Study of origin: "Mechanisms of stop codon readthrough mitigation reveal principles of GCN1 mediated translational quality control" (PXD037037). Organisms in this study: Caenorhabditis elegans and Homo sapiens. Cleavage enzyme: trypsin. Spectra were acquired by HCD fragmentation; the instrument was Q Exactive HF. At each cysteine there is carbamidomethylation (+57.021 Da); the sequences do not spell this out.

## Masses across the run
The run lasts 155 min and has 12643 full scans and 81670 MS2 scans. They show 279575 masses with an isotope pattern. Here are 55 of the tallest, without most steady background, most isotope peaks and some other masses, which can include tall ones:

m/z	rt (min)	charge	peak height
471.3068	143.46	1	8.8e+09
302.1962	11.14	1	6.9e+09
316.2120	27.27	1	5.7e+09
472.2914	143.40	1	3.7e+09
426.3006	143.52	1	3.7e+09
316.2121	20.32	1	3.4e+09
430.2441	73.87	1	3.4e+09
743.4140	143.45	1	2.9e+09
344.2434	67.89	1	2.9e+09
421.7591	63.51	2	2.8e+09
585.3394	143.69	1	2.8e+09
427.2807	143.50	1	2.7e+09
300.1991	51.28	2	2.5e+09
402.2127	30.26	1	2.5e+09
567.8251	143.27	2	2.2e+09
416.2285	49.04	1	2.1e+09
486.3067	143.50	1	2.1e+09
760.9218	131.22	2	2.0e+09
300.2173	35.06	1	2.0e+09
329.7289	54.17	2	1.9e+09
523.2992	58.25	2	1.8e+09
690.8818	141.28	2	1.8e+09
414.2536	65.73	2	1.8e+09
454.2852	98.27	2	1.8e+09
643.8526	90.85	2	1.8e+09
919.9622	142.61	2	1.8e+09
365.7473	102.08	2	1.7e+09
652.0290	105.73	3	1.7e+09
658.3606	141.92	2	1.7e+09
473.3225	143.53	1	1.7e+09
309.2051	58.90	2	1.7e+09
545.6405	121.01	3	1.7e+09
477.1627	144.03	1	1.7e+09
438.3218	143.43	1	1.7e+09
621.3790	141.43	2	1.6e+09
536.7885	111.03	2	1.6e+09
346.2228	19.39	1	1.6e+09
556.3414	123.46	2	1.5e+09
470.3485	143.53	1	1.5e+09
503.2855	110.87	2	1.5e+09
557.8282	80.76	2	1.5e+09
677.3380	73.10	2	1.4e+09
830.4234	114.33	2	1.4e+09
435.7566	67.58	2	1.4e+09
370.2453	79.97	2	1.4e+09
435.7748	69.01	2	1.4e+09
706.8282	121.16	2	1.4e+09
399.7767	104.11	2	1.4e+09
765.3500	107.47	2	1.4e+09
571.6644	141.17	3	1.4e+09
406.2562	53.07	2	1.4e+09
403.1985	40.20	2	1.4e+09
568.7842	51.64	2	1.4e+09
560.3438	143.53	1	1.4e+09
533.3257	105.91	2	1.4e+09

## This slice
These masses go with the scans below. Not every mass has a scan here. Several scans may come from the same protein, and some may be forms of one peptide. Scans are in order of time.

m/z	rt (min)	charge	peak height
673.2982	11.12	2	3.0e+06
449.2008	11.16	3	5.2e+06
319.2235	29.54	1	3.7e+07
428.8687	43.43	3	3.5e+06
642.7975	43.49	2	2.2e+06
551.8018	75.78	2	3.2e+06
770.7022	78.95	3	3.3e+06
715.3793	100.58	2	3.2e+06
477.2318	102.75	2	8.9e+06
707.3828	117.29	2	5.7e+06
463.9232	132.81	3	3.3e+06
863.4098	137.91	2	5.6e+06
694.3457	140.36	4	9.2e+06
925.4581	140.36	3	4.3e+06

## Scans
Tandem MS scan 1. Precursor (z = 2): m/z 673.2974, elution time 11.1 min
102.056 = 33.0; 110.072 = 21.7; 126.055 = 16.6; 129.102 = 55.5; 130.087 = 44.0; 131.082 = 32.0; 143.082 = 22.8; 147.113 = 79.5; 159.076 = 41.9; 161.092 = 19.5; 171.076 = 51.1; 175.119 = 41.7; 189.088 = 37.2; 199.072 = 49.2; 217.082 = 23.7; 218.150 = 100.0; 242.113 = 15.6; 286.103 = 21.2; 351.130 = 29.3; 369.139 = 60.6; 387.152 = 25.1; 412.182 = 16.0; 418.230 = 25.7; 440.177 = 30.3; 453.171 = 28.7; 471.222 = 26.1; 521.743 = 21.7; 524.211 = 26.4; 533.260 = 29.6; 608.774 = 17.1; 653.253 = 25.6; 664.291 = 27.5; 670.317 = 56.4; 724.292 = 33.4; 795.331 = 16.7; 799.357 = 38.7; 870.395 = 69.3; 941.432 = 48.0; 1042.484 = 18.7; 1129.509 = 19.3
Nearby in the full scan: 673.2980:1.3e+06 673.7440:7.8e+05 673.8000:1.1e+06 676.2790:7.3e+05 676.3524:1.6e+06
Assignment: ESSTAAEHDAEAK (high)
From: Kinesin heavy chain (unc-116, P34540)
Peak annotations:
* 102.06 = a1
* 110.07 = immonium H
* 129.10 = y1-H2O
* 130.09 = y1-NH3
* 143.08 = int. AA
* 147.11 = y1
* 189.09 = a2
* 199.07 = b2-H2O
* 217.08 = b2
* 218.15 = y2
* 286.10 = b3-H2O
* 387.15 = b4-H2O
* 418.23 = y4
* 453.17 = int. AEHD
* 471.22 = y9 2+
* 521.74 = y10 2+
* 533.26 = y5
* 608.77 = y12 2+
* 664.29 = p-H2O 2+
* 670.32 = y6
* 795.33 = b8-H2O
* 799.36 = y7
* 870.40 = y8
* 941.43 = y9
* 1042.48 = y10
* 1129.51 = y11

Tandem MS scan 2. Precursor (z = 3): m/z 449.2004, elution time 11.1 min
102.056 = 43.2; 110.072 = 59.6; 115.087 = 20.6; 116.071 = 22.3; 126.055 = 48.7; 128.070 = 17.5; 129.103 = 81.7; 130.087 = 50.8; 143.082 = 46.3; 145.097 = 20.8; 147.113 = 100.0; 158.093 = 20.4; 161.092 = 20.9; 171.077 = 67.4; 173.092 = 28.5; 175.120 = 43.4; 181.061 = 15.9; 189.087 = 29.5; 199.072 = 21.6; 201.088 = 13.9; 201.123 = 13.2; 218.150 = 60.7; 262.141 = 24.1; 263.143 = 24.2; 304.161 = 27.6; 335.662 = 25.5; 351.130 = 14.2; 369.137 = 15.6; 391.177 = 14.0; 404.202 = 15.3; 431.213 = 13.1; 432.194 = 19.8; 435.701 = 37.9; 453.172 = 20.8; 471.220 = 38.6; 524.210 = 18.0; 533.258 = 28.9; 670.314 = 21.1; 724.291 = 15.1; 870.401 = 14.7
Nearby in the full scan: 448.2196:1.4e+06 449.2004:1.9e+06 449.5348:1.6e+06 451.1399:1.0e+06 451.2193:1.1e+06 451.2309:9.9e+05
Same neutral mass as scan 1, in a different charge state and at about the same time. Shared peaks include that scan's y1, y2, y5, y6, y8 and y9 2+.
Assignment: ESSTAAEHDAEAK (high)
From: Kinesin heavy chain (unc-116, P34540)
Peak annotations:
* 102.06 = a1
* 110.07 = immonium H
* 115.09 = int. AA-CO
* 129.10 = y1-H2O
* 130.09 = y1-NH3
* 143.08 = int. AA
* 145.10 = int. TA-CO
* 147.11 = y1
* 173.09 = int. TA
* 189.09 = a2
* 199.07 = b2-H2O
* 201.09 = int. AE
* 201.12 = y2-NH3
* 218.15 = y2
* 335.66 = y6 2+
* 391.18 = y7-H2O 2+
* 435.70 = y8 2+
* 453.17 = int. AEHD
* 471.22 = y9 2+
* 533.26 = y5
* 670.31 = y6
* 870.40 = y8

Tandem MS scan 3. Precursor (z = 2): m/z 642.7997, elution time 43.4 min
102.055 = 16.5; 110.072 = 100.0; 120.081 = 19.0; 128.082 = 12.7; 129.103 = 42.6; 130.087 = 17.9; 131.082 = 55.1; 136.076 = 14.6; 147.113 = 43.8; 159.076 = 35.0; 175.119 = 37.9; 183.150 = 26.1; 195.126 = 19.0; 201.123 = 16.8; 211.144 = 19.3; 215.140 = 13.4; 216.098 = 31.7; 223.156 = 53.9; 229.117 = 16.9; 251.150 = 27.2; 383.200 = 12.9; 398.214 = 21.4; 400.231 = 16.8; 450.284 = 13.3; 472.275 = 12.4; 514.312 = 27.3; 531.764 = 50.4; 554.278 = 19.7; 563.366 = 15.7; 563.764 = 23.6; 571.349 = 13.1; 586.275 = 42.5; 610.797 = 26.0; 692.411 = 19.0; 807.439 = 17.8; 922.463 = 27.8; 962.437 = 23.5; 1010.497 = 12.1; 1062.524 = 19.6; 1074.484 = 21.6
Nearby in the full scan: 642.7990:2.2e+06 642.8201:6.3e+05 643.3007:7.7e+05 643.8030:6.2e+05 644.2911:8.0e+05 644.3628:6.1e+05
Assignment: SAGM[Oxidation]DDELFRK (high)
From: Secretory carrier-associated membrane protein (scm-1, G5EED5)
Peak annotations:
* 102.06 = immonium E
* 120.08 = immonium F
* 129.10 = y1-H2O
* 130.09 = y1-NH3
* 131.08 = a2
* 147.11 = y1
* 159.08 = b2
* 216.10 = b3
* 450.28 = y3
* 531.76 = y9-CH4SO 2+
* 563.37 = y4
* 563.76 = y9 2+
* 610.80 = p-CH4SO 2+
* 692.41 = y5
* 807.44 = y6
* 922.46 = y7
* 1062.52 = y9-CH4SO
* 1074.48 = b10-CH4SO

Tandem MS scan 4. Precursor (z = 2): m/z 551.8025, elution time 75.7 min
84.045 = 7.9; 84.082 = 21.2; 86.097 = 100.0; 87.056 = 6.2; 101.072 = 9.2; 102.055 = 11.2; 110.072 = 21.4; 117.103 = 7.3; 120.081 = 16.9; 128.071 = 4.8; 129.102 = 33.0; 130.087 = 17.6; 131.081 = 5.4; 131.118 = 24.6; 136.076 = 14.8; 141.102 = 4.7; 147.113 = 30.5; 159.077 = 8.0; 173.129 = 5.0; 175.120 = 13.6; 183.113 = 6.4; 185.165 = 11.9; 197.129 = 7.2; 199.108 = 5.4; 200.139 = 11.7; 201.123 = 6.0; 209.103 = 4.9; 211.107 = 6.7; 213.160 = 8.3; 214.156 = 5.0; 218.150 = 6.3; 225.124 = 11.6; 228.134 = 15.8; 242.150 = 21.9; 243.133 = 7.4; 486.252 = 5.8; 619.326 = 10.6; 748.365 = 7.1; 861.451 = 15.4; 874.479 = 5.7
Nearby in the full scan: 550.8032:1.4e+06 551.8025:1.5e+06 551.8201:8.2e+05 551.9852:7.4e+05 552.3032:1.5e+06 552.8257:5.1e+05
Assignment: LQLEACQLK (high)
From: Xylosyltransferase sqv-6 (sqv-6, Q965Q8)
Peak annotations:
* 84.05 = immonium E-H2O
* 84.08 = immonium K-NH3
* 86.10 = immonium L/I
* 101.07 = immonium Q
* 102.06 = immonium E
* 129.10 = y1-H2O
* 130.09 = y1-NH3
* 147.11 = y1
* 214.16 = a2
* 225.12 = b2-NH3
* 242.15 = b2
* 243.13 = int. LE
* 486.25 = y8-H2O 2+
* 619.33 = y5
* 748.37 = y6
* 861.45 = y7

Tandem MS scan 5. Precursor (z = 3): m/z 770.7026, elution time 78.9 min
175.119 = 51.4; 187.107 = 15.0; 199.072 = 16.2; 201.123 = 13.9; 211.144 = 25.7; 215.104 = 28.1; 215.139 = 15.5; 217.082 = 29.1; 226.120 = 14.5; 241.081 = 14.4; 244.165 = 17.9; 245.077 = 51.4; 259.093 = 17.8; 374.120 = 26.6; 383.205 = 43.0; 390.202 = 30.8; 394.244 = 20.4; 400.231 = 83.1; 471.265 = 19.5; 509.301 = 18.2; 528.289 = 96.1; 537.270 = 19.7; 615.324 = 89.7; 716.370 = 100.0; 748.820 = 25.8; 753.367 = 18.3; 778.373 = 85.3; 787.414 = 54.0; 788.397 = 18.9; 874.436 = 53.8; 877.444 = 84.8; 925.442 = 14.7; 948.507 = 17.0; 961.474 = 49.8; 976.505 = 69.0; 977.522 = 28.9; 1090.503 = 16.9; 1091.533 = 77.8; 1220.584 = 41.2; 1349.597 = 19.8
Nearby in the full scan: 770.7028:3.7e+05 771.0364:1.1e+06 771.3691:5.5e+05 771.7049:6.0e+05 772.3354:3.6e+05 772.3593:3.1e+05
Assignment: ERITYDVVDEESSATSGAPQR (high)
From: RNA-binding protein rnp-4 (rnp-4, Q21832)
Peak annotations:
* 175.12 = y1
* 187.11 = int. DV-CO
* 199.07 = int. ES-H2O
* 215.10 = int. DV
* 215.14 = int. IT
* 217.08 = int. ES
* 226.12 = int. PQ
* 241.08 = int. EE-H2O
* 245.08 = int. DE
* 259.09 = int. EE
* 374.12 = int. DEE
* 383.21 = y3-NH3
* 400.23 = y3
* 471.27 = y4
* 528.29 = y5
* 537.27 = b9-H2O 2+
* 615.32 = y6
* 716.37 = y7
* 778.37 = b6
* 787.41 = y8
* 874.44 = y9
* 877.44 = b7
* 961.47 = y10
* 976.51 = b8
* 1090.50 = y11
* 1091.53 = b9
* 1220.58 = b10
* 1349.60 = b11

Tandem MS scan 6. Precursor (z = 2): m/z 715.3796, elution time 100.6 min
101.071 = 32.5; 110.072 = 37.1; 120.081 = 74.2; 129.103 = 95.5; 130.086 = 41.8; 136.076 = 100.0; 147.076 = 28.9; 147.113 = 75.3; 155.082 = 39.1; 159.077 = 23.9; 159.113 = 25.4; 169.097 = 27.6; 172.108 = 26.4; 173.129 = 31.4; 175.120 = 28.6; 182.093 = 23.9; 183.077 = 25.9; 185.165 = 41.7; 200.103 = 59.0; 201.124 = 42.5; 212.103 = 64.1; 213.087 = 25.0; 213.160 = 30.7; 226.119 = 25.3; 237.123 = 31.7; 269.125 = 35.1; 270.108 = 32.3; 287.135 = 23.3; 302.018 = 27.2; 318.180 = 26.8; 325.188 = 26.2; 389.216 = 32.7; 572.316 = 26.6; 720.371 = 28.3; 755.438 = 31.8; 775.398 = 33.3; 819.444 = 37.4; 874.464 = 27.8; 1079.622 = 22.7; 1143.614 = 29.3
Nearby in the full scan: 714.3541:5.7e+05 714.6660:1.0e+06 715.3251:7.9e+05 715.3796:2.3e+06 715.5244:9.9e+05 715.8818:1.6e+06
Assignment: QASPNIVM[Oxidation]ALAGNK (high)
From: small monomeric GTPase (rab-5, P91857)
Peak annotations:
* 101.07 = a1
* 129.10 = y1-H2O
* 130.09 = y1-NH3
* 147.11 = y1
* 172.11 = a2
* 182.09 = b2-H2O
* 183.08 = b2-NH3
* 200.10 = b2
* 269.13 = b3-H2O
* 270.11 = b3-NH3
* 287.14 = b3
* 318.18 = y3
* 325.19 = int. PNI
* 389.22 = y4
* 572.32 = y11 2+
* 720.37 = y7
* 755.44 = y8-CH4SO
* 819.44 = y8
* 1079.62 = y11-CH4SO
* 1143.61 = y11

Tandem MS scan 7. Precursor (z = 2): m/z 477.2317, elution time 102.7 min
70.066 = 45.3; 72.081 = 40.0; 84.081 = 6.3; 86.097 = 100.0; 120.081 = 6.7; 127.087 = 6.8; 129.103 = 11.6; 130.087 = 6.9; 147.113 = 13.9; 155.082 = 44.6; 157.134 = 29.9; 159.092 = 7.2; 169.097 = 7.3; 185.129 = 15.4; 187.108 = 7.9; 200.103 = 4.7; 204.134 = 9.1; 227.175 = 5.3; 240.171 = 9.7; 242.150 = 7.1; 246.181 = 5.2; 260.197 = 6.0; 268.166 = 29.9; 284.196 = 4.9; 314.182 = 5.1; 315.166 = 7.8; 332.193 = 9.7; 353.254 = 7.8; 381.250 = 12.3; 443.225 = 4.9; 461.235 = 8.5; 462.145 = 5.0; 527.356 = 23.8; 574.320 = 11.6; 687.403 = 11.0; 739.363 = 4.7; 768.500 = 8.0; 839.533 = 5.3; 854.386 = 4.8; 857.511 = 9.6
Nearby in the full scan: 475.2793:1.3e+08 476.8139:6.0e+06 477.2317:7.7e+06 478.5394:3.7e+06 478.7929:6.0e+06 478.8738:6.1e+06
Assignment: VDWCFVK (high)
From: RNA-binding protein rnp-4 (rnp-4, Q21832)
Peak annotations:
* 72.08 = immonium V
* 84.08 = immonium K-NH3
* 120.08 = immonium F
* 129.10 = y1-H2O
* 130.09 = y1-NH3
* 147.11 = y1
* 159.09 = immonium W
* 187.11 = a2
* 246.18 = y2
* 739.36 = y5
* 854.39 = y6
Further peaks fit a co-eluting peptide: IAGALPGIIK [z=2] - b2 185.13, b3 242.15, y2 260.20, y5 527.36, y8 768.50, y9 839.53

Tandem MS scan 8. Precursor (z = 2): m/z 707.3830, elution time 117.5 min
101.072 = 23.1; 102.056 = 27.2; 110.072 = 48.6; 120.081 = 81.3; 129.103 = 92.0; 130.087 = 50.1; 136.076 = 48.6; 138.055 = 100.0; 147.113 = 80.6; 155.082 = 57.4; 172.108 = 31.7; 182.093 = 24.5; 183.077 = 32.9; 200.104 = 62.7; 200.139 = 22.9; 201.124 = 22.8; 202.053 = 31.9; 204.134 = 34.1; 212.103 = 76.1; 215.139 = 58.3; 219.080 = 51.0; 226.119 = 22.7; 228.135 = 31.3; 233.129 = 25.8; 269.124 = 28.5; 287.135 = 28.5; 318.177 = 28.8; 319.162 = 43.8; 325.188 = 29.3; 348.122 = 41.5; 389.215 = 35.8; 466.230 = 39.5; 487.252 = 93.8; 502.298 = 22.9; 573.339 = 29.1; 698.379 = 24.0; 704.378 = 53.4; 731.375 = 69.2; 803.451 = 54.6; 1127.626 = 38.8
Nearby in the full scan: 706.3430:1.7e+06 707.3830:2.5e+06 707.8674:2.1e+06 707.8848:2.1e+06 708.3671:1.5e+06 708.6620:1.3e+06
Relative to scan 6, the neutral mass is about 15.99 Da lighter. The peaks in common include that scan's b2, b3, y1, y3 and y4. Shifted by that mass: scan 6's y7 to 704.38, y8 to 803.45, y11 to 1127.63.
Assignment: QASPNIVMALAGNK (high)
From: small monomeric GTPase (rab-5, P91857)
Peak annotations:
* 101.07 = a1
* 129.10 = y1-H2O
* 130.09 = y1-NH3
* 147.11 = y1
* 172.11 = a2
* 182.09 = b2-H2O
* 183.08 = b2-NH3
* 200.10 = b2
* 269.12 = b3-H2O
* 287.14 = b3
* 318.18 = y3
* 325.19 = int. PNI
* 389.22 = y4
* 502.30 = y5
* 573.34 = y6
* 698.38 = p-H2O 2+
* 704.38 = y7
* 803.45 = y8
* 1127.63 = y11

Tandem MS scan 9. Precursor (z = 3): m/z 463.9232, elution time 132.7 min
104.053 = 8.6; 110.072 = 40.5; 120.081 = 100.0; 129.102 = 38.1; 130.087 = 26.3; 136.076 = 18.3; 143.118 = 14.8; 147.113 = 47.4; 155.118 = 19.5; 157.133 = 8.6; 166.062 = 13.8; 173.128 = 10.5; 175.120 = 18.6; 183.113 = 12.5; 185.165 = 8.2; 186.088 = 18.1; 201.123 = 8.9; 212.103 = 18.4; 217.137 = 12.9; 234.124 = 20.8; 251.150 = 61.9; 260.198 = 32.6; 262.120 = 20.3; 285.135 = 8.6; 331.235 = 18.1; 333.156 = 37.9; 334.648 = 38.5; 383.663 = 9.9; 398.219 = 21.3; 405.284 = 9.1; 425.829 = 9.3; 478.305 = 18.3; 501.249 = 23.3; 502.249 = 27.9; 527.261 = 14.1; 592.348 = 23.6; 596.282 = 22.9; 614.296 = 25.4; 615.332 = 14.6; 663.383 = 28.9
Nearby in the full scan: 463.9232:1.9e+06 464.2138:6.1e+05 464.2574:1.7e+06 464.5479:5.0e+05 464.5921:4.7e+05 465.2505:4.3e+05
Assignment: LHFESLANFALK (high)
From: Xylosyltransferase sqv-6 (sqv-6, Q965Q8)
Peak annotations:
* 110.07 = immonium H
* 120.08 = immonium F
* 129.10 = y1-H2O
* 130.09 = y1-NH3
* 147.11 = y1
* 173.13 = int. SL-CO
* 183.11 = int. SL-H2O
* 186.09 = int. AN
* 201.12 = int. SL
* 234.12 = int. NF-CO
* 251.15 = b2
* 260.20 = y2
* 262.12 = int. NF
* 285.14 = int. HF
* 331.24 = y3
* 333.16 = int. ANF
* 398.22 = b3
* 478.31 = y4
* 527.26 = b4
* 592.35 = y5
* 596.28 = b5-H2O
* 614.30 = b5
* 663.38 = y6

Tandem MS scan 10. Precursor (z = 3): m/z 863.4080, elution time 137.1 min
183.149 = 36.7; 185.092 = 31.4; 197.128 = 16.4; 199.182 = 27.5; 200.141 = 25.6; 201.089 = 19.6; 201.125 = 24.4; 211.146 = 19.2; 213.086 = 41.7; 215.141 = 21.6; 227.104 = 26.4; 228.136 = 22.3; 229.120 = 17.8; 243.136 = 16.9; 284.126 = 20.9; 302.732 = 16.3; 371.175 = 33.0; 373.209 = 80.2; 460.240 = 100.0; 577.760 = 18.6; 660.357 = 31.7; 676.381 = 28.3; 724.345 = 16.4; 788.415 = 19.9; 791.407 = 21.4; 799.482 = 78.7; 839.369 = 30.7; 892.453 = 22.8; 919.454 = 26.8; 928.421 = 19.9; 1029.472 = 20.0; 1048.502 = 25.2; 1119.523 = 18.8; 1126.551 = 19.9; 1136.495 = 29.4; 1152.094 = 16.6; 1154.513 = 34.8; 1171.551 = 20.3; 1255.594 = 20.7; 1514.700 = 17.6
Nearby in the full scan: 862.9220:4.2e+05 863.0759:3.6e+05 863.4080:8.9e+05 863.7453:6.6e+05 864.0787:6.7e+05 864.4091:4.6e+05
Assignment: KFDSM[Oxidation]VDIDSIEAAEMQSISPEK selected as M+2 (fairly high)
From: Xylosyltransferase sqv-6 (sqv-6, Q965Q8)
Peak annotations:
* 373.21 = y3
* 460.24 = y4
* 577.76 = b10 2+
* 660.36 = y6
* 724.35 = b6
* 788.42 = y7
* 839.37 = b7
* 919.45 = y8
* 1048.50 = y9
* 1119.52 = y10
* 1136.50 = b10-H2O
* 1154.51 = b10

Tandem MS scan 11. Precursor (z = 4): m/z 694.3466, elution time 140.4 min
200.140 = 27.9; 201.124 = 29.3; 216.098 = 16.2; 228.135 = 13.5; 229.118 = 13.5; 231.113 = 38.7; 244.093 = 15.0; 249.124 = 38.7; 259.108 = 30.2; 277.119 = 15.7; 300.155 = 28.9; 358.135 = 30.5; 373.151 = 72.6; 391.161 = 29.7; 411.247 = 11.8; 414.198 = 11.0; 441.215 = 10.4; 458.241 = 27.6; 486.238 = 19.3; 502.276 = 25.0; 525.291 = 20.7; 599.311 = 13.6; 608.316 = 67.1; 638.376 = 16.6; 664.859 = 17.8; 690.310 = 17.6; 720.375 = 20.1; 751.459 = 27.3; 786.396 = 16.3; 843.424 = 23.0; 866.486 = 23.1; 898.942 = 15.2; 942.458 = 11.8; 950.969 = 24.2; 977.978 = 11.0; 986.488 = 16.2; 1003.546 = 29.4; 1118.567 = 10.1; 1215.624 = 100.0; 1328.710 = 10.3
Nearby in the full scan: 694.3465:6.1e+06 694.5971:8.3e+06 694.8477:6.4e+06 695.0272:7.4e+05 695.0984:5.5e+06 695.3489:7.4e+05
Assignment: EFNIADIASQNDQLPDHDLLNHVR (high)
From: Kinesin heavy chain (unc-116, P34540)
Peak annotations:
* 200.14 = int. NI-CO
* 201.12 = int. DI-CO
* 216.10 = int. SQ
* 228.14 = int. NI
* 229.12 = int. DI
* 244.09 = int. DQ
* 249.12 = a2
* 259.11 = b2-H2O
* 277.12 = b2
* 300.16 = int. IAD
* 358.14 = int. QND
* 373.15 = b3-H2O
* 391.16 = b3
* 411.25 = y3
* 414.20 = int. NIAD
* 486.24 = b4-H2O
* 502.28 = y8 2+
* 525.29 = y4
* 599.31 = y10-H2O 2+
* 608.32 = y10 2+
* 638.38 = y5
* 664.86 = y11 2+
* 690.31 = b6
* 720.38 = y12-NH3 2+
* 751.46 = y6
* 786.40 = y13 2+
* 843.42 = y14 2+
* 866.49 = y7
* 898.94 = y15-NH3 2+
* 942.46 = y16-NH3 2+
* 950.97 = y16 2+
* 977.98 = y17-NH3 2+
* 986.49 = y17 2+
* 1003.55 = y8
* 1118.57 = y9
* 1215.62 = y10
* 1328.71 = y11

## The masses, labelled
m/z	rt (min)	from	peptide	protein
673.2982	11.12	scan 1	ESSTAAEHDAEAK	unc-116
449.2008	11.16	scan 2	ESSTAAEHDAEAK	unc-116
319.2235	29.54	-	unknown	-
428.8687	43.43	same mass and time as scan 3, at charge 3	SAGM[Oxidation]DDELFRK	scm-1
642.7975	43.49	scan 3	SAGM[Oxidation]DDELFRK	scm-1
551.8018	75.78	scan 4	LQLEACQLK	sqv-6
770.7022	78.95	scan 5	ERITYDVVDEESSATSGAPQR	rnp-4
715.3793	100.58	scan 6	QASPNIVM[Oxidation]ALAGNK	rab-5
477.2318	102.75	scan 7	VDWCFVK	rnp-4
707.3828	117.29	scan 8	QASPNIVMALAGNK	rab-5
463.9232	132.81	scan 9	LHFESLANFALK	sqv-6
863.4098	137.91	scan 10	KFDSM[Oxidation]VDIDSIEAAEMQSISPEK selected as M+2	sqv-6
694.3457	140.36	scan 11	EFNIADIASQNDQLPDHDLLNHVR	unc-116
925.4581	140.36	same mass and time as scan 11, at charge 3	EFNIADIASQNDQLPDHDLLNHVR	unc-116

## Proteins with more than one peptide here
- Scans 1, 2 and 11: 2 peptides of Kinesin heavy chain (unc-116, P34540). These scans cover residues 571-594 and 609-621 of its 815 residues.
- Scans 4, 9 and 10: 3 peptides of Xylosyltransferase sqv-6 (sqv-6, Q965Q8). These scans cover residues 80-88, 506-528 and 553-564 of its 806 residues.
- Scans 5 and 7: 2 peptides of RNA-binding protein rnp-4 (rnp-4, Q21832). These scans cover residues 30-50 and 128-134 of its 142 residues.